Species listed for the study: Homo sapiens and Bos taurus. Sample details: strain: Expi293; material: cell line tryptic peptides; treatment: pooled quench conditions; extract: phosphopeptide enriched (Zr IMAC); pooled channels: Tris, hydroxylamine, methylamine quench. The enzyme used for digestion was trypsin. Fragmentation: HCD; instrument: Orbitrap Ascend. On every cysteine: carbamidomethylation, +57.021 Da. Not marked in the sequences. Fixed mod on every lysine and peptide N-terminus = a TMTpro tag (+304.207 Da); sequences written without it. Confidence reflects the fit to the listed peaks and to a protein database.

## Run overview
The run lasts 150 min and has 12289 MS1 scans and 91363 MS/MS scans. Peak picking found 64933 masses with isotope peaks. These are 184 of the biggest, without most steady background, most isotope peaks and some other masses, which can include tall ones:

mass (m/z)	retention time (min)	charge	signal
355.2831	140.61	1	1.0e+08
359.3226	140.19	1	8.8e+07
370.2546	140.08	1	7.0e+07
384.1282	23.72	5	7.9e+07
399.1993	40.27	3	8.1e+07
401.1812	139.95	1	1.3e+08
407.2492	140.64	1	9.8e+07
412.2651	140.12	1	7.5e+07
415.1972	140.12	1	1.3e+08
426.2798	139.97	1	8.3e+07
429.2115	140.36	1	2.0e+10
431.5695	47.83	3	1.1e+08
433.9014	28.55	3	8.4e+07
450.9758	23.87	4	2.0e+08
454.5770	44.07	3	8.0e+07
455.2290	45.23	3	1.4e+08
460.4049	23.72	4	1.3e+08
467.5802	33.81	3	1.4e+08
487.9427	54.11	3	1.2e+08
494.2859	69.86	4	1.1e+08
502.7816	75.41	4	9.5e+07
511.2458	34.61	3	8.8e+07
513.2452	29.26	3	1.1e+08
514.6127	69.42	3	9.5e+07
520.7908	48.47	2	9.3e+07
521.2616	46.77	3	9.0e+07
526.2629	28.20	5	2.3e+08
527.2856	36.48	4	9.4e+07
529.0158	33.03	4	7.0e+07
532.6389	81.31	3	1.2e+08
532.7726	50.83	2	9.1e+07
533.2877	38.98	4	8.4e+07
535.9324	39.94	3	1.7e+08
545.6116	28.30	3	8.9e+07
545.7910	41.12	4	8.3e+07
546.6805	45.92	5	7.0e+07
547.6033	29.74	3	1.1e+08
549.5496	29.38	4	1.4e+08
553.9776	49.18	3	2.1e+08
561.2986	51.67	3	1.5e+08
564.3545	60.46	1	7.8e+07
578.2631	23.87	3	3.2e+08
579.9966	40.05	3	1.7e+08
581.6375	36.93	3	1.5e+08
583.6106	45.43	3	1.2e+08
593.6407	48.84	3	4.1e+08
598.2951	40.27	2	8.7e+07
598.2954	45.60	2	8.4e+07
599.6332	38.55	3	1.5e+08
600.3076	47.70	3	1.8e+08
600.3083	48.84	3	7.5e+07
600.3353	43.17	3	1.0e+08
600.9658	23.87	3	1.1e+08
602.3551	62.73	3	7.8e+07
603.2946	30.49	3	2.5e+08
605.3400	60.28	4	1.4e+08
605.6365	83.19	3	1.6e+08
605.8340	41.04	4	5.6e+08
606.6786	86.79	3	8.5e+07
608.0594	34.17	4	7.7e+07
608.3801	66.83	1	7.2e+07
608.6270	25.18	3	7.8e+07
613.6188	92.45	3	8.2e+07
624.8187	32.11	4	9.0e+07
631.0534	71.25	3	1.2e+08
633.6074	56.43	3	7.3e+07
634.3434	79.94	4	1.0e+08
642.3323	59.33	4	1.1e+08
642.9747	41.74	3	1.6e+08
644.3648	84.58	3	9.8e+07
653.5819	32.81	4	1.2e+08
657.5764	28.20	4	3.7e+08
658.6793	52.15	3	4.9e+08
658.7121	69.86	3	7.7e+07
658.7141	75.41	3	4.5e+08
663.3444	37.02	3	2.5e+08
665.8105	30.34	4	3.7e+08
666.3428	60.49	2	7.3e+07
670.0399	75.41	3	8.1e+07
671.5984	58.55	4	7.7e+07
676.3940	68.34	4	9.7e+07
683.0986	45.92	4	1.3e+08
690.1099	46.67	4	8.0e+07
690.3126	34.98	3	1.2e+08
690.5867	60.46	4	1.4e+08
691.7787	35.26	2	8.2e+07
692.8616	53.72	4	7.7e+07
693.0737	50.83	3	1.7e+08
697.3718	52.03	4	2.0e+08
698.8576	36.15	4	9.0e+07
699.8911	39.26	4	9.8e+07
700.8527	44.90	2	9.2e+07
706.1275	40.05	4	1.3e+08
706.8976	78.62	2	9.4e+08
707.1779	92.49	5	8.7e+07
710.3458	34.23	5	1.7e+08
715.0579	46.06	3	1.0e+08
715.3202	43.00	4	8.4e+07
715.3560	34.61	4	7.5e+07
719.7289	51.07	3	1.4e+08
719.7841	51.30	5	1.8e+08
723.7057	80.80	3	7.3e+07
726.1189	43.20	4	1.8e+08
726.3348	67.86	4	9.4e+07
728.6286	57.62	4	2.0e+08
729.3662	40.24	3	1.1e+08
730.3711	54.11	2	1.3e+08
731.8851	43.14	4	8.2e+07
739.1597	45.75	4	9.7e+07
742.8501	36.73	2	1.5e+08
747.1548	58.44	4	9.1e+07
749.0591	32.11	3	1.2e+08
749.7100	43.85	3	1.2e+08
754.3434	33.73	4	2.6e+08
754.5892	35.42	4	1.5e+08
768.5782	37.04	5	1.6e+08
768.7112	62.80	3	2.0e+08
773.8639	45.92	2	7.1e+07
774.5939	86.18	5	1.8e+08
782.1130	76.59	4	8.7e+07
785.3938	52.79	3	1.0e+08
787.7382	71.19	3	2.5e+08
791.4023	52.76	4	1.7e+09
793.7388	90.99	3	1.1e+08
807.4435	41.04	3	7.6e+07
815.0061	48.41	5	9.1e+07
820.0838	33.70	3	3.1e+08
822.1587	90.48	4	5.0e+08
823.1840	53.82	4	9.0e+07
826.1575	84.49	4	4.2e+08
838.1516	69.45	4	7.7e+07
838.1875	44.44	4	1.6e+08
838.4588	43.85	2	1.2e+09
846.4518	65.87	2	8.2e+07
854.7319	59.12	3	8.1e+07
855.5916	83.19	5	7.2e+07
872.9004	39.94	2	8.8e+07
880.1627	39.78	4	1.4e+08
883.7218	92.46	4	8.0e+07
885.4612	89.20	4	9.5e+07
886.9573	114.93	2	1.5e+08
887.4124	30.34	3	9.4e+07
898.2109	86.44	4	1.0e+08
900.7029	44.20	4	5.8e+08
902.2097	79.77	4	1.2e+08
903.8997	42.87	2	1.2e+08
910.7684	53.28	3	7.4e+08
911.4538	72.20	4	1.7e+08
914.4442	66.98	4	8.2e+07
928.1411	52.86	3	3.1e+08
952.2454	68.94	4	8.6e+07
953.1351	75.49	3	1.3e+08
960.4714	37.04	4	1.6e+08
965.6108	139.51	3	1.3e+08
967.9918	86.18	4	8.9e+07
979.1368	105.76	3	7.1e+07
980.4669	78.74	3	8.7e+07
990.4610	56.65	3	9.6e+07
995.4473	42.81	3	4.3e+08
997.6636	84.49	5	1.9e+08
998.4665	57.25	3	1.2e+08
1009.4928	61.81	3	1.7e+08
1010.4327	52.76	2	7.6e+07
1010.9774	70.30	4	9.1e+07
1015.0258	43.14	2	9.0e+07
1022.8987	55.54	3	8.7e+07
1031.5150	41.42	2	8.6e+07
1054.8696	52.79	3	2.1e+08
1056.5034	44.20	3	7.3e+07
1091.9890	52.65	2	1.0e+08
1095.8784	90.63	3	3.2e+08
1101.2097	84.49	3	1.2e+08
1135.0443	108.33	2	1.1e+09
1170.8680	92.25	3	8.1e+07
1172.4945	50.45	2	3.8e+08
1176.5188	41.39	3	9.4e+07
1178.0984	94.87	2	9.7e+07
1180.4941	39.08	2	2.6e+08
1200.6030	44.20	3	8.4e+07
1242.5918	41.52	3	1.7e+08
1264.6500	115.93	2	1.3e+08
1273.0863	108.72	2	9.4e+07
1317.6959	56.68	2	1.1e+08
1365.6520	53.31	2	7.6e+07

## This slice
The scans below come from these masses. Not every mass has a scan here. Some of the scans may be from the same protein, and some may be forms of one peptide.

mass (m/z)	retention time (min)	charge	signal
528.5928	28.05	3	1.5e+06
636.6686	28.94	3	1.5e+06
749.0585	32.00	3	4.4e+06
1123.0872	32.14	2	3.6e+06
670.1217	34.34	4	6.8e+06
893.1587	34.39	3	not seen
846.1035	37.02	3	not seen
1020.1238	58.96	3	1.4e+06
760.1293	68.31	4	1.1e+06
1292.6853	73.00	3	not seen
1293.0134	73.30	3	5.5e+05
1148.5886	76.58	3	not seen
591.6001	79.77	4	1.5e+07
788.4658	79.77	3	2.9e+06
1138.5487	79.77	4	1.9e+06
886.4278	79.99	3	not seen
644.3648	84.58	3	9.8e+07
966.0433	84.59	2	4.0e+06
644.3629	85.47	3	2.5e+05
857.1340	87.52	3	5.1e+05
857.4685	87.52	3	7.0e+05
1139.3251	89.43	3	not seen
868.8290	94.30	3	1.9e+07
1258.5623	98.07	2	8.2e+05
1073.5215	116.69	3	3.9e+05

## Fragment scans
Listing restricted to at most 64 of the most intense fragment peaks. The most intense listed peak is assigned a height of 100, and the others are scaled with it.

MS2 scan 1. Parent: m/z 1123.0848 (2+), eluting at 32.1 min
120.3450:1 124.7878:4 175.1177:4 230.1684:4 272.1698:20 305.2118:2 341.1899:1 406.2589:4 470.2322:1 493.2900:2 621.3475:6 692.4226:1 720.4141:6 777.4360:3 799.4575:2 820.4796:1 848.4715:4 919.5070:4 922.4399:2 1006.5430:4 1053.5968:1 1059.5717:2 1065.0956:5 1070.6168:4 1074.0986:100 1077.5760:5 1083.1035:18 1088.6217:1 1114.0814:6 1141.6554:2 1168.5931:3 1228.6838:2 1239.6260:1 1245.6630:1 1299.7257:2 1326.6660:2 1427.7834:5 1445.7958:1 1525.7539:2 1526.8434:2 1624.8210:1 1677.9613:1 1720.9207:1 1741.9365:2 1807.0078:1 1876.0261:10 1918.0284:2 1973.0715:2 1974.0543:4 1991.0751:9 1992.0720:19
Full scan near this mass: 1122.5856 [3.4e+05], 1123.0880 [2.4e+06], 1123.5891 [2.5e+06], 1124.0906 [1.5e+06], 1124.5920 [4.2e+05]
ID: TSQVGAASAPAKES(+79.97)PR
Confidence: almost certain, 99%
Identified fragments:
175.12 → y1+ +R
272.17 → y2+ +P
1168.59 → y7+
1239.63 → y8+ +A
1326.67 → y9+ +S
1525.75 → y12+ +GAA
1624.82 → y13+ +V
406.26 → b1+ +T
493.29 → b2+ +S
621.35 → b3+ +Q
720.41 → b4+ +V
777.44 → b5+ +G
848.47 → b6+ +A
919.51 → b7+ +A
1006.54 → b8+ +S
1077.58 → b9+ +A
1245.66 → b11+ +PA
1677.96 → b12+ +K
1807.01 → b13+ +E
341.19 → y3-H3PO4+
470.23 → y4-H3PO4+
1070.62 → y7-H3PO4+
1141.66 → y8-H3PO4+
1228.68 → y9-H3PO4+
1299.73 → y10-H3PO4+
1427.78 → y12-H3PO4+
1526.84 → y13-H3PO4+
1741.94 → y15-H3PO4+
1059.57 → b9-H2O+
1876.03 → b14-H3PO4+
1973.07 → b15-H3PO4+
692.42 → a4+
820.48 → a6+
1074.10 → precursor-H3PO4++
1114.08 → precursor-H2O++
305.21 → whole tag

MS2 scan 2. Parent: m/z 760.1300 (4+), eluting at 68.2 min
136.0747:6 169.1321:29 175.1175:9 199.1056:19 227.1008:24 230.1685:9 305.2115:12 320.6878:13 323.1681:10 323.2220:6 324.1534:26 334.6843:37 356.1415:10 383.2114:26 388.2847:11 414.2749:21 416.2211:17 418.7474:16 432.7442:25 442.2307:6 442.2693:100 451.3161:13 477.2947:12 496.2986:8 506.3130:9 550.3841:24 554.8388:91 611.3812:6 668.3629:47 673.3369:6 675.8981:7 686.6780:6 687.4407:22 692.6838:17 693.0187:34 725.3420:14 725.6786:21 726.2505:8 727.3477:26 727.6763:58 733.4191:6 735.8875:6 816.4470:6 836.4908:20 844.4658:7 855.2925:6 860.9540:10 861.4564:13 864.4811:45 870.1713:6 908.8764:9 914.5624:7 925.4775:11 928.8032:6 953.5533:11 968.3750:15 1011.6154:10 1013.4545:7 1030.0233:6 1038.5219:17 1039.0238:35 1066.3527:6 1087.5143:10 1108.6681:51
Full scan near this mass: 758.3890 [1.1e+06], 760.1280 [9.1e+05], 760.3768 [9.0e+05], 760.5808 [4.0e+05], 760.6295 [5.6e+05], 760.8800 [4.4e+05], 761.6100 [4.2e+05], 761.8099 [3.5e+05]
ID: HPEPVPEEGS(+79.97)EDELPPQVHKV
Confidence: almost certain, 99%
Identified fragments:
550.38 → y2+ +KV
687.44 → y3+ +H
914.56 → y5+ +QV
1011.62 → y6+ +P
506.31 → y6++
1108.67 → y7+ +P
554.84 → y7++
611.38 → y8++ +L
675.90 → y9++ +E
733.42 → y10++ +D
1087.51 → y16++
725.34 → y16+++
442.27 → b1+ +H
668.36 → b3+ +PE
334.68 → b3++
383.21 → b4++ +P
864.48 → b5+ +V
432.74 → b5++
908.88 → b13++
860.95 → y13-H3PO4++
925.48 → y14-H3PO4++
1038.52 → y16-H3PO4++
673.34 → b10-H3PO4++
414.27 → a1+
836.49 → a5+
199.11 → int(PE-CO)
227.10 → int(PE)
323.17 → int(PPQ)
324.15 → int(PEP)
356.14 → int(PEE)
305.21 → whole tag
725.68 → y16+++ isotope
861.46 → y13-H3PO4++ isotope
1039.02 → y16-H3PO4++ isotope

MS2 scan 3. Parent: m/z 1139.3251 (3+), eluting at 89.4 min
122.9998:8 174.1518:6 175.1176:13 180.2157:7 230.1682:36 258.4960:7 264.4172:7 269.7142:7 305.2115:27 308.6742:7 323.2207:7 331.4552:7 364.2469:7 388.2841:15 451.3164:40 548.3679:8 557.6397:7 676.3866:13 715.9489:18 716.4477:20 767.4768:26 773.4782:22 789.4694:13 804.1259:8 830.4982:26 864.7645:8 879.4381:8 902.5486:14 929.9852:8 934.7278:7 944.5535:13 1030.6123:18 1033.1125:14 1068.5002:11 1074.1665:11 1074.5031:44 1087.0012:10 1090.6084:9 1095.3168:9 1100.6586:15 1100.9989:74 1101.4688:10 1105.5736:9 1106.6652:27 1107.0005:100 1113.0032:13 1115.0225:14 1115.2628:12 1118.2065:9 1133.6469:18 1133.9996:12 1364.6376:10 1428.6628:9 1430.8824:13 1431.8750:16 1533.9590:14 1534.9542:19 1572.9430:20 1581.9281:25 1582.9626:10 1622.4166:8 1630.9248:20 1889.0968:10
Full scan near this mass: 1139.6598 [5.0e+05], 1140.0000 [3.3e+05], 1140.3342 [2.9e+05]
ID: SLGNILQAKPTSS(+79.97)PAKGPPQK
Confidence: more likely than not, 80%
Competing matches: SLGNILQAKPTS(+79.97)SPAKGPPQK [less likely, 5%]
Identified fragments (first sequence):
451.32 → y1+ +K
773.48 → y4+ +PPQ
830.50 → y5+ +G
1430.88 → y8+ +PAK
715.95 → y8++
676.39 → b4+
789.47 → b5+ +I
902.55 → b6+ +L
1030.61 → b7+ +Q
1533.96 → b9+ +AK
767.48 → b9++
944.55 → b13-H3PO4++
364.25 → a1+
1106.67 → precursor-H3PO4+++
1133.65 → precursor-NH3+++
305.21 → whole tag
716.45 → y8++ isotope
1107.00 → precursor-H3PO4+++ isotope
1431.88 → y8+ isotope
1534.95 → b9+ isotope

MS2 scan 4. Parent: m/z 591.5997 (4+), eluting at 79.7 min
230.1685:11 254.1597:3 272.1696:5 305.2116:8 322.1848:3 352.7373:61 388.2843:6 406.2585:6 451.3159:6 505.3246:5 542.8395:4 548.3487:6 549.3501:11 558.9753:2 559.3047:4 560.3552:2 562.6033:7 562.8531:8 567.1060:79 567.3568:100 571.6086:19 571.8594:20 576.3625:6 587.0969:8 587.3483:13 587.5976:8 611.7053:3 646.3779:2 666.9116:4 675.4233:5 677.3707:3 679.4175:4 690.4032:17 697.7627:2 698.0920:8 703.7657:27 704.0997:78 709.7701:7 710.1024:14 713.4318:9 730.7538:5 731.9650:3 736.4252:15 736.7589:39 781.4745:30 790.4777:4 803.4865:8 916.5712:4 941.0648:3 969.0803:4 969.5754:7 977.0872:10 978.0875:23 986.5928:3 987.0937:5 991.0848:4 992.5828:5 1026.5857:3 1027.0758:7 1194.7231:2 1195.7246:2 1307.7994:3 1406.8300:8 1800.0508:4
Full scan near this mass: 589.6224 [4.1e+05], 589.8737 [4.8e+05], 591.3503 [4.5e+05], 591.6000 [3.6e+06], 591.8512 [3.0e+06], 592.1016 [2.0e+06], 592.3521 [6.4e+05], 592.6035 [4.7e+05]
ID: TVANLLSGKS(+79.97)PRK
Confidence: highly likely, 95%
Identified fragments:
451.32 → y1+ +K
352.74 → y3++ +PR
406.26 → b1+ +T
505.32 → b2+ +V
576.36 → b3+ +A
690.40 → b4+ +N
803.49 → b5+ +L
916.57 → b6+ +L
675.42 → y7-H3PO4++
731.97 → y8-H3PO4++
781.47 → b10-H3PO4++
567.11 → precursor-H3PO4++++
587.10 → precursor-H2O++++
587.35 → precursor-NH3++++
305.21 → whole tag
567.36 → precursor-H3PO4++++ isotope
587.60 → precursor-NH3++++ isotope

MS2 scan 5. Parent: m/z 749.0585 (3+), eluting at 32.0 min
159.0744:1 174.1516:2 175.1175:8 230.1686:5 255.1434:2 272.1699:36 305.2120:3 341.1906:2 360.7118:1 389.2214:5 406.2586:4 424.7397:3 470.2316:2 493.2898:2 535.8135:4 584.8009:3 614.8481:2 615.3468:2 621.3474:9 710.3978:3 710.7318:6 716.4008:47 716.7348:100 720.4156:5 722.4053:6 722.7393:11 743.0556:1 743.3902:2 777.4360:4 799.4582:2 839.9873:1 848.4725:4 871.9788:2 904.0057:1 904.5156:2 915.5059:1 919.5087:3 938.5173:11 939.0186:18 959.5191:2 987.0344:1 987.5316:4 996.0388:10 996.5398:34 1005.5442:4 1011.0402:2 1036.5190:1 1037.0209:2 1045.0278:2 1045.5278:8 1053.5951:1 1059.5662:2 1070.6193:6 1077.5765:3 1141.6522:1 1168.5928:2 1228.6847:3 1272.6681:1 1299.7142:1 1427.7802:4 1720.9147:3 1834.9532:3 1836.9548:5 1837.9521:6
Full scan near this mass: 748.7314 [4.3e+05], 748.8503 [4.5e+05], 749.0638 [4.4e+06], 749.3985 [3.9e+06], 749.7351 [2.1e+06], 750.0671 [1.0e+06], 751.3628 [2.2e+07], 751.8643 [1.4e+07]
The same neutral mass as scan 1, in a different charge state and at about the same time. Recurring here: that scan's b4+, b5+, b6+, b7+, b9+, y1+, y2+ and y7+.
ID: TSQVGAASAPAKES(+79.97)PR
Confidence: almost certain, 99%
Identified fragments:
175.12 → y1+ +R
272.17 → y2+ +P
1168.59 → y7+
584.80 → y7++
406.26 → b1+ +T
493.29 → b2+ +S
621.35 → b3+ +Q
720.42 → b4+ +V
777.44 → b5+ +G
848.47 → b6+ +A
919.51 → b7+ +A
1077.58 → b9+ +SA
904.01 → b13++
255.14 → y2-NH3+
341.19 → y3-H3PO4+
470.23 → y4-H3PO4+
1070.62 → y7-H3PO4+
535.81 → y7-H3PO4++
1141.65 → y8-H3PO4+
1228.68 → y9-H3PO4+
614.85 → y9-H3PO4++
1299.71 → y10-H3PO4+
1427.78 → y12-H3PO4+
1059.57 → b9-H2O+
938.52 → b14-H3PO4++
987.03 → b15-H3PO4++
716.40 → precursor-H3PO4+++
743.06 → precursor-H2O+++
743.39 → precursor-NH3+++
159.07 → int(AS)
305.21 → whole tag
615.35 → y9-H3PO4++ isotope
716.73 → precursor-H3PO4+++ isotope
904.52 → b13++ isotope
939.02 → b14-H3PO4++ isotope

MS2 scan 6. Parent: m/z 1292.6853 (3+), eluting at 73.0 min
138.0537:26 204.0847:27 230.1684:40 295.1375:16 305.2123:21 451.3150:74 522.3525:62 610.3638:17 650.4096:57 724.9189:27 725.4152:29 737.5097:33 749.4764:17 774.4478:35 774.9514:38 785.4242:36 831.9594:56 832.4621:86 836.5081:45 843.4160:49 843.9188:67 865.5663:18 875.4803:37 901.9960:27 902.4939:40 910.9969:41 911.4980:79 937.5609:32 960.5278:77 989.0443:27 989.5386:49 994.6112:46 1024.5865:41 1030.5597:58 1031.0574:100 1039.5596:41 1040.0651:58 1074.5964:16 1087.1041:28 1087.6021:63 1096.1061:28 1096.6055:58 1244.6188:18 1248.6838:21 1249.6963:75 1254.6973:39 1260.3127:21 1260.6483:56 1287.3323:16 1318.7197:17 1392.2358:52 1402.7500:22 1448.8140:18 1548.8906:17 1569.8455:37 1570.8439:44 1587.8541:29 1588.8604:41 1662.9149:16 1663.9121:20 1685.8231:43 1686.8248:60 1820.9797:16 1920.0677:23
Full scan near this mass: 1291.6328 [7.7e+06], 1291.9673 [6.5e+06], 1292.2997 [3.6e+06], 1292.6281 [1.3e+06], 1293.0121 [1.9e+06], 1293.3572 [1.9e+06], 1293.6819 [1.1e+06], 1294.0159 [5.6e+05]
ID: KQEGPATQVDSAVGTLPATS(+79.97)PQSTSVQAK
Confidence: almost certain, 98%
Identified fragments:
451.32 → y1+ +K
522.35 → y2+ +A
650.41 → y3+ +Q
749.48 → y4+ +V
836.51 → y5+ +S
937.56 → y6+ +T
1024.59 → y7+ +S
1249.70 → y9+ +PQ
1685.82 → y13+
843.42 → y13++
737.51 → b1+ +K
865.57 → b2+ +Q
994.61 → b3+ +E
610.36 → b6++ +GPA
1448.81 → b8+ +TQ
724.92 → b8++
774.45 → b9++ +V
1662.91 → b10+ +D
831.96 → b10++
875.48 → b11++ +S
1820.98 → b12+ +A
911.00 → b12++
1920.07 → b13+ +V
960.53 → b13++
989.04 → b14++ +G
1039.56 → b15++ +T
1096.11 → b16++ +L
1318.72 → y10-H3PO4+
1587.85 → y13-H3PO4+
902.00 → b12-H2O++
1030.56 → b15-H2O++
1031.06 → b15-NH3++
1087.10 → b16-H2O++
1087.60 → b16-NH3++
305.21 → whole tag
725.42 → b8++ isotope
774.95 → b9++ isotope
832.46 → b10++ isotope
843.92 → y13++ isotope
902.49 → b12-H2O++ isotope
911.50 → b12++ isotope
989.54 → b14++ isotope
1040.07 → b15++ isotope
1096.61 → b16++ isotope
1588.86 → y13-H3PO4+ isotope
1663.91 → b10+ isotope
1686.82 → y13+ isotope

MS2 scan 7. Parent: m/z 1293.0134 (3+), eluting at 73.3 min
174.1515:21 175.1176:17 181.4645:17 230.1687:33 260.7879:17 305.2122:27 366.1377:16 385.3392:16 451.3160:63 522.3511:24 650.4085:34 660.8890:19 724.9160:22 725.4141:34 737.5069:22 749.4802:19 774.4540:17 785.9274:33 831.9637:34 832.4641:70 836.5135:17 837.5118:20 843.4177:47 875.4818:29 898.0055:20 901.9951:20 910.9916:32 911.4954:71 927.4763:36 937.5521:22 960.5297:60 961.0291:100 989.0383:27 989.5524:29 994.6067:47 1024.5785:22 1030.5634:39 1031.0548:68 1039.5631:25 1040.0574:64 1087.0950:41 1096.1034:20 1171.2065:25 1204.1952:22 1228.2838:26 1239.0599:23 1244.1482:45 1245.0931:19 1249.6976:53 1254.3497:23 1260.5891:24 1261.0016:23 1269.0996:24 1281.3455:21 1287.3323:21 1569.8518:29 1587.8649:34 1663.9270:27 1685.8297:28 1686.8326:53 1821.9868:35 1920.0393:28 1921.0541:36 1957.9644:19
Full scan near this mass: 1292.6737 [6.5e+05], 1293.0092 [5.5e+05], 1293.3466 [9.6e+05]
ID: KQEGPATQVDSAVGTLPATS(+79.97)PQSTSVQAK with an M+1 precursor
Confidence: highly likely, 90%
Competing matches: KQEGPATQVDSAVGTLPAT(+79.97)SPQSTSVQAK with an M+1 precursor [less likely, 5%]
Identified fragments (first sequence):
451.32 → y1+ +K
522.35 → y2+ +A
650.41 → y3+ +Q
749.48 → y4+ +V
836.51 → y5+ +S
937.55 → y6+ +T
1024.58 → y7+ +S
1249.70 → y9+ +PQ
1685.83 → y13+
843.42 → y13++
737.51 → b1+ +K
994.61 → b3+ +QE
660.89 → b7++
724.92 → b8++ +Q
774.45 → b9++ +V
831.96 → b10++ +D
875.48 → b11++ +S
910.99 → b12++ +A
1920.04 → b13+ +V
960.53 → b13++
989.04 → b14++ +G
1039.56 → b15++ +T
1096.10 → b16++ +L
1587.86 → y13-H3PO4+
902.00 → b12-H2O++
1030.56 → b15-H2O++
1031.05 → b15-NH3++
1087.10 → b16-H2O++
305.21 → whole tag
725.41 → b8++ isotope
832.46 → b10++ isotope
837.51 → y5+ isotope
911.50 → b12++ isotope
961.03 → b13++ isotope
1040.06 → b15++ isotope
1686.83 → y13+ isotope
1921.05 → b13+ isotope

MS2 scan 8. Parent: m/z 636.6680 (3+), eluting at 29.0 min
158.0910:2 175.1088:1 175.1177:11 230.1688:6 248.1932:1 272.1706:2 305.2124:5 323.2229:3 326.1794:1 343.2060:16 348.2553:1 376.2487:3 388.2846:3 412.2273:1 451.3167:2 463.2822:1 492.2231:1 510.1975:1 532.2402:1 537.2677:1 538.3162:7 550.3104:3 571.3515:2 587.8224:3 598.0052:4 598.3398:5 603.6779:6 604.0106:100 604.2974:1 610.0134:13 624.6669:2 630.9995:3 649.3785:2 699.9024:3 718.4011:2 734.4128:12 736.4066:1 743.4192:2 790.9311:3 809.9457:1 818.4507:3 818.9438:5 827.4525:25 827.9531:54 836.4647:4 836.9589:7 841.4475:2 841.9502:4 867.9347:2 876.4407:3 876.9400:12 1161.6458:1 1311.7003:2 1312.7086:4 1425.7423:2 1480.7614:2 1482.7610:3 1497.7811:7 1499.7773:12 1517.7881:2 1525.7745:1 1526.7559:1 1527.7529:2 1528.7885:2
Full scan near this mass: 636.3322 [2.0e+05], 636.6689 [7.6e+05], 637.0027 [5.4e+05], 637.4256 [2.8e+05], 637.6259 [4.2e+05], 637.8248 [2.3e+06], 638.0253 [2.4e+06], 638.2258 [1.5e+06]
ID: ASSVSTKES(+79.97)PAR
Confidence: almost certain, 99%
Identified fragments:
175.12 → y1+ +R
343.21 → y3+ +PA
510.20 → y4+ +S(+79.97)
376.25 → b1+ +A
463.28 → b2+ +S
550.31 → b3+ +S
649.38 → b4+ +V
736.41 → b5+ +S
699.90 → b8++ +TKE
158.09 → y1-NH3+
326.18 → y3-NH3+
412.23 → y4-H3PO4+
1161.65 → y8-H3PO4+
718.40 → b5-H2O+
734.41 → b9-H3PO4++
818.45 → b11-H3PO4++
348.26 → a1+
604.01 → precursor-H3PO4+++
631.00 → precursor-NH3+++
305.21 → whole tag

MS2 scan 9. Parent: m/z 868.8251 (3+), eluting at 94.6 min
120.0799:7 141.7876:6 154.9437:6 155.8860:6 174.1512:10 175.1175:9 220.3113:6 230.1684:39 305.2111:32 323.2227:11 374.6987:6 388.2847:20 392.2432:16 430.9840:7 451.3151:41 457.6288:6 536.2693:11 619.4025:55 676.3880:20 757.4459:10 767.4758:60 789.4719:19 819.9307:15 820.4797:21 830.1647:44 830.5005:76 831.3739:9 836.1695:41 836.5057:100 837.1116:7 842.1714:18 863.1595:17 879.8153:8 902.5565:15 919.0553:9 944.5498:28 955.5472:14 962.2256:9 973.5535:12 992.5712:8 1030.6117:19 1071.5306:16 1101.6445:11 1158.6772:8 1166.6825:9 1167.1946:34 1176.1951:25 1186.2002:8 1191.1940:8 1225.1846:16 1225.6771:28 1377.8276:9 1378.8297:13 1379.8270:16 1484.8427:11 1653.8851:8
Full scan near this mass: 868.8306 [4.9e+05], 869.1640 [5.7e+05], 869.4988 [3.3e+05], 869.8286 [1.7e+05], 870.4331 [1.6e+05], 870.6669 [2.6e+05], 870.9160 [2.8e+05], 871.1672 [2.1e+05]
ID: SLGNILQAKPTSS(+79.97)PAK
Confidence: more likely than not, 80%
Competing matches: SLGNILQAKPTS(+79.97)SPAK [less likely, 15%]
Identified fragments (first sequence):
451.32 → y1+ +K
619.40 → y3+ +PA
1071.53 → y7+
536.27 → y7++
392.24 → b1+ +S
676.39 → b4+ +LGN
789.47 → b5+ +I
902.56 → b6+ +L
1030.61 → b7+ +Q
1101.64 → b8+ +A
767.48 → b9++ +K
973.55 → y7-H3PO4+
944.55 → b13-H3PO4++
836.17 → precursor-H3PO4+++
863.16 → precursor-NH3+++
305.21 → whole tag
836.51 → precursor-H3PO4+++ isotope

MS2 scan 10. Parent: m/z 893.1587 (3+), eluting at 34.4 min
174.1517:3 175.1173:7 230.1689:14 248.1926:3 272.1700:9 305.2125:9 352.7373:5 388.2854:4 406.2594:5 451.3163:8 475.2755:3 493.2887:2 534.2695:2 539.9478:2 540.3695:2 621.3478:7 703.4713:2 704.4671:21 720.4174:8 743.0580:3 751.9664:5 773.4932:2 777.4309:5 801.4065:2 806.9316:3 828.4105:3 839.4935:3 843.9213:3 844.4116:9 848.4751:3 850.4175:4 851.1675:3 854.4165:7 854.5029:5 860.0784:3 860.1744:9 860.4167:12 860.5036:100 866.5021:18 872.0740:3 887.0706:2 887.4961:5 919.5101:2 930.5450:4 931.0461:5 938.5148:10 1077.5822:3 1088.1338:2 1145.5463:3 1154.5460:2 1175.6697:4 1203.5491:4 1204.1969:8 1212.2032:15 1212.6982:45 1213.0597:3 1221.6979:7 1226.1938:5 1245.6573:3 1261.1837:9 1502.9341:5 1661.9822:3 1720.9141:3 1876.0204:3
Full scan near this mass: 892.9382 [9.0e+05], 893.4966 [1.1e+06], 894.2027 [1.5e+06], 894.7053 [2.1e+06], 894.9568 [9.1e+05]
Relative to scan 1, this peptide measures about 432.30 Da heavier. The peaks in common include scan 1's b2+, b3+, b4+, b5+, b6+, b7+, b9+ and b11+. Moved by the same mass: scan 1's y2+ to 704.47 (y3+ here).
ID: TSQVGAASAPAKES(+79.97)PRK
Confidence: almost certain, 99%
Identified fragments:
451.32 → y1+ +K
704.47 → y3+ +PR
352.74 → y3++
406.26 → b1+ +T
493.29 → b2+ +S
621.35 → b3+ +Q
720.42 → b4+ +V
777.43 → b5+ +G
848.48 → b6+ +A
919.51 → b7+ +A
1077.58 → b9+ +SA
1245.66 → b11+ +PA
839.49 → b12++ +K
773.49 → y4-H3PO4+
1502.93 → y8-H3PO4+
751.97 → y8-H3PO4++
866.50 → y11-H3PO4++
930.55 → y13-H3PO4++
475.28 → b2-H2O+
1876.02 → b14-H3PO4+
938.51 → b14-H3PO4++
860.50 → precursor-H3PO4+++
887.50 → precursor-NH3+++
305.21 → whole tag
931.05 → y13-H3PO4++ isotope

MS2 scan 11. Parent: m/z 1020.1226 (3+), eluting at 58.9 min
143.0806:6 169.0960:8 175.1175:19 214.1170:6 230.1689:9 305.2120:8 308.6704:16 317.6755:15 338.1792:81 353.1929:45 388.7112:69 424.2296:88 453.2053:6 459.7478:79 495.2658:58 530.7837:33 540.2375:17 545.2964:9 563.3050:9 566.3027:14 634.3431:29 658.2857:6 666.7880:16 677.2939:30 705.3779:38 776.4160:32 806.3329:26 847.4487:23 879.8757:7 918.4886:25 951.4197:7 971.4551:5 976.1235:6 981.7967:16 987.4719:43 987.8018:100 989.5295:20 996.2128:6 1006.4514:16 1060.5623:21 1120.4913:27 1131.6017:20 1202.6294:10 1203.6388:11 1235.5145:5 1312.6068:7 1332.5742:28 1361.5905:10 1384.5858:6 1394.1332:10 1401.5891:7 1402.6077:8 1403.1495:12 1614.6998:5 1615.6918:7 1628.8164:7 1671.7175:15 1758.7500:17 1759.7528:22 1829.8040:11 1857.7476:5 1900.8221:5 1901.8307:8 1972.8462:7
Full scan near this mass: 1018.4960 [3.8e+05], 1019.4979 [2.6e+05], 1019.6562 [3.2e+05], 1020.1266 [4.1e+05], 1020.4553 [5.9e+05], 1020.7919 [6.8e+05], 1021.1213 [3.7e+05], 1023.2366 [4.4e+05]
ID: GGGSAAAAAAAAASGGGVS(+79.97)PDNSIEHSDYR
Confidence: almost certain, 99%
Identified fragments:
175.12 → y1+ +R
338.18 → y2+ +Y
453.21 → y3+ +D
540.24 → y4+ +S
677.29 → y5+ +H
806.33 → y6+ +E
1006.45 → y8+ +SI
1120.49 → y9+ +N
1235.51 → y10+ +D
1332.57 → y11+ +P
666.79 → y11++
563.31 → b4+
634.34 → b5+ +A
705.38 → b6+ +A
776.42 → b7+ +A
847.45 → b8+ +A
918.49 → b9+ +A
989.53 → b10+ +A
1060.56 → b11+ +A
1131.60 → b12+ +A
1202.63 → b13+ +A
1401.59 → y12-H3PO4+
1614.70 → y15-H3PO4+
1671.72 → y16-H3PO4+
1758.75 → y17-H3PO4+
879.88 → y17-H3PO4++
1829.80 → y18-H3PO4+
1900.82 → y19-H3PO4+
545.30 → b4-H2O+
1628.82 → b19-H3PO4+
987.47 → precursor-H3PO4+++
143.08 → int(AA)
214.12 → int(AAA)
305.21 → whole tag
987.80 → precursor-H3PO4+++ isotope
1203.64 → b13+ isotope
1615.69 → y15-H3PO4+ isotope
1759.75 → y17-H3PO4+ isotope
1901.83 → y19-H3PO4+ isotope

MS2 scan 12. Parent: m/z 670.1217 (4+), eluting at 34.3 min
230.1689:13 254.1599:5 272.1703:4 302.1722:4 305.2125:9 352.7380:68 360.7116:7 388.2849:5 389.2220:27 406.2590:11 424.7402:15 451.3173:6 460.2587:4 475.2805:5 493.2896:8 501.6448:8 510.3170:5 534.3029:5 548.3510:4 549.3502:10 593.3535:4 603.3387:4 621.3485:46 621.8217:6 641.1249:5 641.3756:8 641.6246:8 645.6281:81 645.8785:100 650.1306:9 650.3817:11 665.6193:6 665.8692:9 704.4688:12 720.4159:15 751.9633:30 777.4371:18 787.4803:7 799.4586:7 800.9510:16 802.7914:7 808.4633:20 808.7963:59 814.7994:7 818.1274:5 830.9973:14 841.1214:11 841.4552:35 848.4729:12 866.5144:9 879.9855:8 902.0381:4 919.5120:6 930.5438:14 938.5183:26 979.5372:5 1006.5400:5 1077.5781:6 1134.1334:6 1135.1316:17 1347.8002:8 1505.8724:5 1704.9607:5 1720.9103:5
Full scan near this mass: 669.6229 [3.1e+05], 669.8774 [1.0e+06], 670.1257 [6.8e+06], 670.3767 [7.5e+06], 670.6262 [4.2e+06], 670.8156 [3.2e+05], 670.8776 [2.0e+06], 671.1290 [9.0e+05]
Same neutral mass as scan 10, in a different charge state and at about the same time. Recurring here: scan 10's b4+, b5+, b6+, b7+, b9+, y1+, y3+ and y3++.
ID: TSQVGAASAPAKES(+79.97)PRK
Confidence: almost certain, 99%
Identified fragments:
451.32 → y1+ +K
704.47 → y3+ +PR
352.74 → y3++
800.95 → y8++
534.30 → y8+++
879.99 → y10++ +SA
979.54 → y13++ +GAA
406.26 → b1+ +T
493.29 → b2+ +S
621.35 → b3+ +Q
720.42 → b4+ +V
777.44 → b5+ +G
848.47 → b6+ +A
919.51 → b7+ +A
1006.54 → b8+ +S
1077.58 → b9+ +A
751.96 → y8-H3PO4++
787.48 → y9-H3PO4++
831.00 → y10-H3PO4++
866.51 → y11-H3PO4++
902.04 → y12-H3PO4++
930.54 → y13-H3PO4++
475.28 → b2-H2O+
603.34 → b3-H2O+
938.52 → b14-H3PO4++
593.35 → a3+
645.63 → precursor-H3PO4++++
665.62 → precursor-H2O++++
665.87 → precursor-NH3++++
254.16 → int(PR)
305.21 → whole tag
645.88 → precursor-H3PO4++++ isotope

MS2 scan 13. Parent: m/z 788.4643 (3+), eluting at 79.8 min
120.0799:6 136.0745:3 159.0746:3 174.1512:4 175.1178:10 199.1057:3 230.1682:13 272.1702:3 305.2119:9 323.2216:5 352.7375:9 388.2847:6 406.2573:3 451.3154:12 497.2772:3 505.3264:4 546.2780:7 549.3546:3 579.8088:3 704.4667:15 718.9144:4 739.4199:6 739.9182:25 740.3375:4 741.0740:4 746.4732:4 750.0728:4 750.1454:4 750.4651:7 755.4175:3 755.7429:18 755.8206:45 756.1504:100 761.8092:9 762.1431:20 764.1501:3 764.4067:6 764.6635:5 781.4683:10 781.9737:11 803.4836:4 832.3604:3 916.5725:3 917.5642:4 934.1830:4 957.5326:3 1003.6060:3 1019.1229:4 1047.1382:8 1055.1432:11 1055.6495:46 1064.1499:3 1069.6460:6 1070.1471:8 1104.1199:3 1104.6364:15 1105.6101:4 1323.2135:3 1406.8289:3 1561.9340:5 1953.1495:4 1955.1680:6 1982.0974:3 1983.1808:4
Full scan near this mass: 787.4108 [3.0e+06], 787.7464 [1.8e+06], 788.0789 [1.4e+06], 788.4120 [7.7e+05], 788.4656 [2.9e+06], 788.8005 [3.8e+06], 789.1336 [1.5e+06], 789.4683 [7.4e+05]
Same neutral mass as scan 4, at another charge and at about the same time. Shared peaks include that scan's b1+, b2+, b5+, b6+, y1+ and y3++.
ID: TVANLLSGKS(+79.97)PRK
Confidence: almost certain, 98%
Identified fragments:
451.32 → y1+ +K
704.47 → y3+ +PR
352.74 → y3++
406.26 → b1+ +T
505.33 → b2+ +V
803.48 → b5+ +ANL
916.57 → b6+ +L
1003.61 → b7+ +S
1561.93 → b10-H3PO4+
781.47 → b10-H3PO4++
305.21 → whole tag
781.97 → b10-H3PO4++ isotope

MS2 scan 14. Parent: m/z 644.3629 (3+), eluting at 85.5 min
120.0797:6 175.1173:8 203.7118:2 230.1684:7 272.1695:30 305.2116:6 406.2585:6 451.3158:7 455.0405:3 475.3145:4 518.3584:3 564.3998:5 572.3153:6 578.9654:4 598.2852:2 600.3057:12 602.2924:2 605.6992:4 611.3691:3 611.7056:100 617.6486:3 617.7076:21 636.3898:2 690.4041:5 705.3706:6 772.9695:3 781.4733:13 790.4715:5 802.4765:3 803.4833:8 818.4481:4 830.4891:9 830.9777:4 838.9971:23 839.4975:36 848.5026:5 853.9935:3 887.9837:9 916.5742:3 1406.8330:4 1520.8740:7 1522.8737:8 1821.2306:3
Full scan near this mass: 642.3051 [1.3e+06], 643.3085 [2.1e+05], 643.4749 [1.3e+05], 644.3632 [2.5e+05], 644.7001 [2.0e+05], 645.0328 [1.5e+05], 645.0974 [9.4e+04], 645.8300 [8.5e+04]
Relative to scan 4, this peptide measures about 432.30 Da lighter. The peaks in common include scan 4's b1+, b4+, b5+ and b6+.
ID: TVANLLSGKS(+79.97)PR
Confidence: highly likely, 90%
Competing matches: TVANLLS(+79.97)GKSPR [less likely, 5%]
Identified fragments (first sequence):
175.12 → y1+ +R
272.17 → y2+ +P
406.26 → b1+ +T
690.40 → b4+ +VAN
803.48 → b5+ +L
916.57 → b6+ +L
705.37 → y10-NH3++
781.47 → b10-H3PO4++
611.71 → precursor-H3PO4+++
600.31 → int(KS(+79.97))
305.21 → whole tag

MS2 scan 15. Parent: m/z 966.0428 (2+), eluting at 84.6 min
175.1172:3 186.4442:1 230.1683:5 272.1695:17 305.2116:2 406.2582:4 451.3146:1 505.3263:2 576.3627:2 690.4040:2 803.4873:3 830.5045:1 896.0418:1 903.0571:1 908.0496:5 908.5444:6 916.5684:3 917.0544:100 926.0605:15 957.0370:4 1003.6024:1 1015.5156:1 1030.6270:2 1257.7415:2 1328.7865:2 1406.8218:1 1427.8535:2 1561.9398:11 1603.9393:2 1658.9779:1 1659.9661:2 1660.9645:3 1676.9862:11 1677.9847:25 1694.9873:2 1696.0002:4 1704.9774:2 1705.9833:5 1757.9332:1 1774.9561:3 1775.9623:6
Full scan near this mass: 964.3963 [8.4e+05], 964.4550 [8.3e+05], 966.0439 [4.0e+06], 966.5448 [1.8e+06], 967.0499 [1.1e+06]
Same neutral mass as scan 14, at another charge. Recurring here: that scan's b1+, b4+, b5+, b6+, y1+ and y2+.
ID: TVANLLSGKS(+79.97)PR
Confidence: almost certain, 99%
Identified fragments:
175.12 → y1+ +R
272.17 → y2+ +P
1015.52 → y6+
406.26 → b1+ +T
505.33 → b2+ +V
576.36 → b3+ +A
690.40 → b4+ +N
803.49 → b5+ +L
916.57 → b6+ +L
1003.60 → b7+ +S
830.50 → y5-H3PO4+
1030.63 → y7-H3PO4+
1257.74 → y9-H3PO4+
1328.79 → y10-H3PO4+
1427.85 → y11-H3PO4+
1561.94 → b10-H3PO4+
917.05 → precursor-H3PO4++
957.04 → precursor-H2O++
305.21 → whole tag

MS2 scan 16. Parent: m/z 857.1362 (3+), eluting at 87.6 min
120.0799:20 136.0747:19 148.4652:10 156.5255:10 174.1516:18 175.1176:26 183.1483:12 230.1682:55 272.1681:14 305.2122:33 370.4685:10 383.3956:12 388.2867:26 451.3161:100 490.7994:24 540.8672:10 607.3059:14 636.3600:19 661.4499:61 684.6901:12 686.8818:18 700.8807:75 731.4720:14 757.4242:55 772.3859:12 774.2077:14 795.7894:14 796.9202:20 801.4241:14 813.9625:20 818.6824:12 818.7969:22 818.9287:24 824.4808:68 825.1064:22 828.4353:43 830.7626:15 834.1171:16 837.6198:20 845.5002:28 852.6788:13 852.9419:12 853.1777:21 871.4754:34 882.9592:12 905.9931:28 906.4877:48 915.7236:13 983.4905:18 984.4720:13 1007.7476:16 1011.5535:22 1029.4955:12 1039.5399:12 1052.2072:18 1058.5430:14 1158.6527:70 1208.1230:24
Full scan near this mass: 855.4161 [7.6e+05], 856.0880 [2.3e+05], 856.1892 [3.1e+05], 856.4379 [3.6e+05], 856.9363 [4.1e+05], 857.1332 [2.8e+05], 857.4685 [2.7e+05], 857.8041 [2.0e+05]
ID: KQDYQEILDS(+79.97)PIK
Confidence: almost certain, 99%
Identified fragments:
451.32 → y1+ +K
661.45 → y3+ +PI
490.80 → b3++ +KQD
636.36 → b5++ +YQ
700.88 → b6++ +E
757.42 → b7++ +I
813.96 → b8++ +L
871.48 → b9++ +D
845.50 → y5-H3PO4+
905.99 → b10-H3PO4++
824.48 → precursor-H3PO4+++
136.07 → immonium Y
305.21 → whole tag
906.49 → b10-H3PO4++ isotope

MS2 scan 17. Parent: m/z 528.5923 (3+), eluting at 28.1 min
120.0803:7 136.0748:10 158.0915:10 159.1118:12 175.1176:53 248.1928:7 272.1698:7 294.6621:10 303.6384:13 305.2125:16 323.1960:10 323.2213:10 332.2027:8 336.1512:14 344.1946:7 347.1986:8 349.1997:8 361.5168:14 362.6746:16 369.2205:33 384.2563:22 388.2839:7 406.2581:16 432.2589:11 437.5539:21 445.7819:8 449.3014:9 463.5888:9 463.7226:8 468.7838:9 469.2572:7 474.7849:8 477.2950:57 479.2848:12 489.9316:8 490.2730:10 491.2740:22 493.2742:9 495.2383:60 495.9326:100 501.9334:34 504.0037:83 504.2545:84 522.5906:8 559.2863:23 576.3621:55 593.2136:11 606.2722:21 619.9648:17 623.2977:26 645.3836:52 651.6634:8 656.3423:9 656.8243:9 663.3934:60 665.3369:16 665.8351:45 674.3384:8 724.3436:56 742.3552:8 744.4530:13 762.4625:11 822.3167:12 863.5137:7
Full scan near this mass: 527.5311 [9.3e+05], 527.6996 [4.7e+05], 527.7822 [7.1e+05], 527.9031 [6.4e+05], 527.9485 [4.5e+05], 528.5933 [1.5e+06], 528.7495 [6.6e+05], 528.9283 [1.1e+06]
ID: TAVSVTQGGHS(+79.97)R
Confidence: almost certain, 99%
Identified fragments:
175.12 → y1+ +R
593.21 → y5+
822.32 → y7+ +TQ
406.26 → b1+ +T
477.30 → b2+ +A
576.36 → b3+ +V
663.39 → b4+ +S
762.46 → b5+ +V
863.51 → b6+ +T
158.09 → y1-NH3+
495.24 → y5-H3PO4+
623.30 → y6-H3PO4+
724.34 → y7-H3PO4+
362.67 → y7-H3PO4++
645.38 → b4-H2O+
744.45 → b5-H2O+
656.34 → b11-H3PO4++
449.30 → a2+
495.93 → precursor-H3PO4+++
522.59 → precursor-H2O+++
305.21 → whole tag

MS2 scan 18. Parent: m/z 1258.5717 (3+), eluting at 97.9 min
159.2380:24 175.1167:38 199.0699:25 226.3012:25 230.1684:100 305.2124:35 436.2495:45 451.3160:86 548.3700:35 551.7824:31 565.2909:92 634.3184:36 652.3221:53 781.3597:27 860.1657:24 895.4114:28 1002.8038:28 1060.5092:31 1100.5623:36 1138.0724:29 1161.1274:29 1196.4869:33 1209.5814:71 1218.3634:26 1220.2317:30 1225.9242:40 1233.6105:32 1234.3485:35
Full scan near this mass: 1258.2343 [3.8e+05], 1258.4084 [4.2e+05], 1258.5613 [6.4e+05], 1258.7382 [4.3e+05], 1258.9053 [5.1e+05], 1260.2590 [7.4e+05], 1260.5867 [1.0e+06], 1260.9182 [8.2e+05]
ID: no peptide assigned

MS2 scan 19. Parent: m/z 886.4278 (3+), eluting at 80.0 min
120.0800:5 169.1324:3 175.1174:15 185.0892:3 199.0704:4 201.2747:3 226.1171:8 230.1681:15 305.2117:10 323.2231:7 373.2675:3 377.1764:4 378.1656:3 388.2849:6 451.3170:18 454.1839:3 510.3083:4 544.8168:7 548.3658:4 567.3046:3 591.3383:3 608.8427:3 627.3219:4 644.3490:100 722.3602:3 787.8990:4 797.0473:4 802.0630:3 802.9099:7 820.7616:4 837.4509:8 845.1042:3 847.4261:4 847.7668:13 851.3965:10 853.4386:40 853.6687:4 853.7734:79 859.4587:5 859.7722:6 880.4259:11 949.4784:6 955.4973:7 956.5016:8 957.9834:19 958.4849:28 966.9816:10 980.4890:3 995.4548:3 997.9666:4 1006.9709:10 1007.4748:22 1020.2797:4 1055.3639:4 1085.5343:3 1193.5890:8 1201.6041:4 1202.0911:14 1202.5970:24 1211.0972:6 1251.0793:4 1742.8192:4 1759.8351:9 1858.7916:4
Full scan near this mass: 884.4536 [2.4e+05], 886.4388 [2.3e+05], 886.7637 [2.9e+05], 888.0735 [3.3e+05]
ID: TGLSIRSS(+79.97)QEEEPVDPQLMR with an M+1 precursor
Confidence: more likely than not, 75%
Competing matches: TGLSIRS(+79.97)SQEEEPVDPQLMR with an M+1 precursor [less likely, 5%]; TGLS(+79.97)IRSSQEEEPVDPQLMR with an M+1 precursor [less likely, 5%]
Identified fragments (first sequence):
175.12 → y1+ +R
644.35 → y5+
955.50 → y8+ +PVD
510.31 → b7++
722.36 → b10++ +S(+79.97)QE
851.40 → b12++ +EE
1006.97 → b15++ +PVD
627.32 → y5-NH3+
544.82 → b8-H3PO4++
608.84 → b9-H3PO4++
957.98 → b15-H3PO4++
997.97 → b15-H2O++
548.37 → a3+
853.44 → precursor-H3PO4+++
880.43 → precursor-NH3+++
305.21 → whole tag
853.77 → precursor-H3PO4+++ isotope
956.50 → y8+ isotope
958.48 → b15-H3PO4++ isotope
1007.47 → b15++ isotope

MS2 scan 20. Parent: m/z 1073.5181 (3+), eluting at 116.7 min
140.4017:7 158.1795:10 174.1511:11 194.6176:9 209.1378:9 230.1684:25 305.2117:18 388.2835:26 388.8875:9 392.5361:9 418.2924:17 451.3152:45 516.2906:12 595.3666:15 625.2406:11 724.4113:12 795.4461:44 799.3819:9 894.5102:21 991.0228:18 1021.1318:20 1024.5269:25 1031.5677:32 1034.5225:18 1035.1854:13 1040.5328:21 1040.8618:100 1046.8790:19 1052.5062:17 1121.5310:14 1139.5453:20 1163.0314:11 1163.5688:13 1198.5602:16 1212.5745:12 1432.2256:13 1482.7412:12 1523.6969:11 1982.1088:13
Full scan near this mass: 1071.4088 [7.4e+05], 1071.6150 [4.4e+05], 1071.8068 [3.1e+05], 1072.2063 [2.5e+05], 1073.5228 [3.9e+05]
ID: LEAS(+79.97)YSDSPPGEEDLLVHVAEGSK with an M+1 precursor
Confidence: less likely, 35%
Competing matches: LEASYS(+79.97)DSPPGEEDLLVHVAEGSK with an M+1 precursor [less likely, 30%]; LEASYSDS(+79.97)PPGEEDLLVHVAEGSK with an M+1 precursor [less likely, 25%]
Identified fragments (first sequence):
451.32 → y1+ +K
595.37 → y3+ +GS
724.41 → y4+ +E
795.45 → y5+ +A
894.51 → y6+ +V
1031.57 → y7+ +H
516.29 → y7++
991.02 → y16++
418.29 → b1+ +L
1052.51 → b7-H3PO4+
1139.55 → b8-H3PO4+
1040.53 → precursor-H3PO4+++
625.24 → int(PPGEED)
305.21 → whole tag
1040.86 → precursor-H3PO4+++ isotope

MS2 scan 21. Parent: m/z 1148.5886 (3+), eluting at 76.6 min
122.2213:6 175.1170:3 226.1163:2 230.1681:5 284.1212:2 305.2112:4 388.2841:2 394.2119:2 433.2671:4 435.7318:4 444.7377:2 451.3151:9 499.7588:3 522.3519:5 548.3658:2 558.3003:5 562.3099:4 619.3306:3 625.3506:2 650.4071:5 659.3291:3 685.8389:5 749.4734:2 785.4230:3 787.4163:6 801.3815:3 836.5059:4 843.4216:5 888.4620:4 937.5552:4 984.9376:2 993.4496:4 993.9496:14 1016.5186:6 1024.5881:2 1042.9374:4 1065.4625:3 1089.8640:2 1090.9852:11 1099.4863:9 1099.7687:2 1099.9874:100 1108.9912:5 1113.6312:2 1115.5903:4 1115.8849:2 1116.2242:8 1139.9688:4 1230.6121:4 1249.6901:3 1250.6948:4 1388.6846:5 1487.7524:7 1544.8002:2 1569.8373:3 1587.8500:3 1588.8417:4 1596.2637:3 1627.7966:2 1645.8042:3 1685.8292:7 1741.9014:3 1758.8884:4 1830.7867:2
Relative to scan 6, the neutral mass is about 432.29 Da lighter. Shared peaks include scan 6's y3+, y4+, y5+, y6+, y7+, y9+, y13+ and y13++. Moved by the same mass: that scan's b2+ to 433.27 (b1+ here), b3+ to 562.31 (b2+ here), b8+ to 1016.52 (b7+ here), b10+ to 1230.61 (b9+ here), b12+ to 1388.68 (b11+ here).
ID: QEGPATQVDSAVGTLPATS(+79.97)PQSTSVQAK
Confidence: highly likely, 90%
Competing matches: QEGPATQVDSAVGTLPAT(+79.97)SPQSTSVQAK [less likely, 10%]
Identified fragments (first sequence):
451.32 → y1+ +K
522.35 → y2+ +A
650.41 → y3+ +Q
749.47 → y4+ +V
836.51 → y5+ +S
937.56 → y6+ +T
1024.59 → y7+ +S
1249.69 → y9+ +PQ
625.35 → y9++
1685.83 → y13+
843.42 → y13++
433.27 → b1+ +Q
562.31 → b2+ +E
619.33 → b3+ +G
787.42 → b5+ +PA
888.46 → b6+ +T
1016.52 → b7+ +Q
1115.59 → b8+ +V
1230.61 → b9+ +D
1388.68 → b11+ +SA
1487.75 → b12+ +V
1645.80 → b14+ +GT
1758.89 → b15+ +L
1587.85 → y13-H3PO4+
1627.80 → b14-H2O+
1741.90 → b15-NH3+
226.12 → int(GPA)
284.12 → int(EGP)
305.21 → whole tag
1250.69 → y9+ isotope
1588.84 → y13-H3PO4+ isotope

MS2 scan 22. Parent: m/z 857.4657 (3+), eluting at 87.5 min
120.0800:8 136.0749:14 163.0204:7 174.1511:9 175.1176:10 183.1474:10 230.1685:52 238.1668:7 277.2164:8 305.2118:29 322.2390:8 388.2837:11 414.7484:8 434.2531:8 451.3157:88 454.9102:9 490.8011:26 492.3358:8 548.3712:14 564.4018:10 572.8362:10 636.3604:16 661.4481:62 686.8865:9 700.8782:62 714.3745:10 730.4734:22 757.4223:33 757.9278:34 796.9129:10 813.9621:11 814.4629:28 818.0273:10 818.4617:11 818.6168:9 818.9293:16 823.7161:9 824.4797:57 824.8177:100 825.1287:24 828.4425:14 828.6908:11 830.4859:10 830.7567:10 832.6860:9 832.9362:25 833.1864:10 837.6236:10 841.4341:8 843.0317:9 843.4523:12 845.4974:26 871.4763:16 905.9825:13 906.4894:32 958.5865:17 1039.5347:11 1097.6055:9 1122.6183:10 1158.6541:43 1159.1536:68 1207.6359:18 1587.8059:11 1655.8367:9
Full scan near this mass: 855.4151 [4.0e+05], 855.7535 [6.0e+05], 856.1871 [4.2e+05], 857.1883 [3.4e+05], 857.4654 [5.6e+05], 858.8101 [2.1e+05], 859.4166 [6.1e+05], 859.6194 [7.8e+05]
ID: KQDYQEILDS(+79.97)PIK with an M+1 precursor
Confidence: almost certain, 99%
Identified fragments:
451.32 → y1+ +K
564.40 → y2+ +I
661.45 → y3+ +P
828.44 → y4+ +S(+79.97)
490.80 → b3++ +KQD
636.36 → b5++ +YQ
700.88 → b6++ +E
757.42 → b7++ +I
813.96 → b8++ +L
871.48 → b9++ +D
730.47 → y4-H3PO4+
845.50 → y5-H3PO4+
958.59 → y6-H3PO4+
1039.53 → y6-NH3+
905.98 → b10-H3PO4++
824.48 → precursor-H3PO4+++
136.07 → immonium Y
305.21 → whole tag
757.93 → b7++ isotope
814.46 → b8++ isotope
824.82 → precursor-H3PO4+++ isotope
906.49 → b10-H3PO4++ isotope

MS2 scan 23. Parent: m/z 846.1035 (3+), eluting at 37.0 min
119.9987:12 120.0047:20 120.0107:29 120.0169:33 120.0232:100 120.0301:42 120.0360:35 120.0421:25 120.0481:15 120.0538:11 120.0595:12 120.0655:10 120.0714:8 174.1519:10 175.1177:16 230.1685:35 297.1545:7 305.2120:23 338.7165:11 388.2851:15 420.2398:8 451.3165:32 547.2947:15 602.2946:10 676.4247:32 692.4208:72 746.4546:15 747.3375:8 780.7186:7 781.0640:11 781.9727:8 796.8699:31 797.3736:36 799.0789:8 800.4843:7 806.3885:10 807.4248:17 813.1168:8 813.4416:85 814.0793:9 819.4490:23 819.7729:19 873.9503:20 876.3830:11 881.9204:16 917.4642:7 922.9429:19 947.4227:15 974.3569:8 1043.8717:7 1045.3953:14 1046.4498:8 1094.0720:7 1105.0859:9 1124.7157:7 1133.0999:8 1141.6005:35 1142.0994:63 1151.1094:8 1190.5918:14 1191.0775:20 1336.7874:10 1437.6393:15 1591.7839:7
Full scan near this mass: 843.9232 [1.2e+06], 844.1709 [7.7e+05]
ID: DS(+79.97)EEEAPAQAKPSGK
Confidence: almost certain, 99%
Identified fragments:
451.32 → y1+ +K
692.42 → y4+ +PSG
1124.72 → y5+ +K
746.45 → y9++
781.97 → y10++ +A
420.24 → b1+ +D
974.36 → b5+
1045.40 → b6+ +A
922.94 → b11++
747.34 → b4-H3PO4+
876.38 → b5-H3PO4+
947.42 → b6-H3PO4+
873.95 → b11-H3PO4++
813.44 → precursor-H3PO4+++
297.15 → int(PAQ)
800.48 → int(PAQAK)
305.21 → whole tag

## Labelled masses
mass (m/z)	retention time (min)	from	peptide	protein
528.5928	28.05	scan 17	TAVSVTQGGHS(+79.97)R	PBX2
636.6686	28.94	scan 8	ASSVSTKES(+79.97)PAR	TCOF1
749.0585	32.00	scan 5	TSQVGAASAPAKES(+79.97)PR	TCOF1
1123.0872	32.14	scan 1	TSQVGAASAPAKES(+79.97)PR	TCOF1
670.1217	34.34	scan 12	TSQVGAASAPAKES(+79.97)PRK	TCOF1
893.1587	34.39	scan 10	TSQVGAASAPAKES(+79.97)PRK	TCOF1
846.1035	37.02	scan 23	DS(+79.97)EEEAPAQAKPSGK	TCOF1
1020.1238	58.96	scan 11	GGGSAAAAAAAAASGGGVS(+79.97)PDNSIEHSDYR	PBX2
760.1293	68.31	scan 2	HPEPVPEEGS(+79.97)EDELPPQVHKV	ATG9A
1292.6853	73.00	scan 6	KQEGPATQVDSAVGTLPATS(+79.97)PQSTSVQAK	a variant or close relative of TCOF1
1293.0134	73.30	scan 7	KQEGPATQVDSAVGTLPATS(+79.97)PQSTSVQAK with an M+1 precursor (site uncertain)	a variant or close relative of TCOF1
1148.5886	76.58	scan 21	QEGPATQVDSAVGTLPATS(+79.97)PQSTSVQAK (site uncertain)	a variant or close relative of TCOF1
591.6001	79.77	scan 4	TVANLLSGKS(+79.97)PRK	TCOF1
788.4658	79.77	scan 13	TVANLLSGKS(+79.97)PRK	TCOF1
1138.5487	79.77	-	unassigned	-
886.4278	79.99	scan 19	TGLSIRSS(+79.97)QEEEPVDPQLMR with an M+1 precursor (site uncertain)	PBX2
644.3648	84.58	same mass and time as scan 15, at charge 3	TVANLLSGKS(+79.97)PR	TCOF1
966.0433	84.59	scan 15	TVANLLSGKS(+79.97)PR	TCOF1
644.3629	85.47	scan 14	TVANLLSGKS(+79.97)PR (site uncertain)	TCOF1
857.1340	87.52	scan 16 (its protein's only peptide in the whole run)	KQDYQEILDS(+79.97)PIK	SLC35G2 (rests on one peptide)
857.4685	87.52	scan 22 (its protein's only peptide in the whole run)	KQDYQEILDS(+79.97)PIK with an M+1 precursor	SLC35G2 (rests on one peptide)
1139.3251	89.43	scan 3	SLGNILQAKPTSS(+79.97)PAKGPPQK (site uncertain)	TCOF1
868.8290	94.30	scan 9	SLGNILQAKPTSS(+79.97)PAK (site uncertain)	TCOF1
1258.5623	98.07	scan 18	unassigned	-
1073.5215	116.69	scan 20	LEAS(+79.97)YSDSPPGEEDLLVHVAEGSK with an M+1 precursor (site uncertain)	ATG9A

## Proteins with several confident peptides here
- Scans 1, 3, 4, 5, 6, 7, 8, 9, 10, 12, 13, 14, 15, 21 and 23: 10 peptides of Treacle protein (TCOF1, Q13428) or of its close relatives.
- Scans 2 and 20: 2 peptides of Autophagy-related protein 9A (ATG9A, Q7Z3C6). These scans cover residues 11-34 and 819-839 of its 839 residues.
- Scans 11, 17 and 19: 3 peptides of Pre-B-cell leukemia transcription factor 2 (PBX2, P40425). These scans cover residues 98-117, 133-162 and 320-331 of its 430 residues.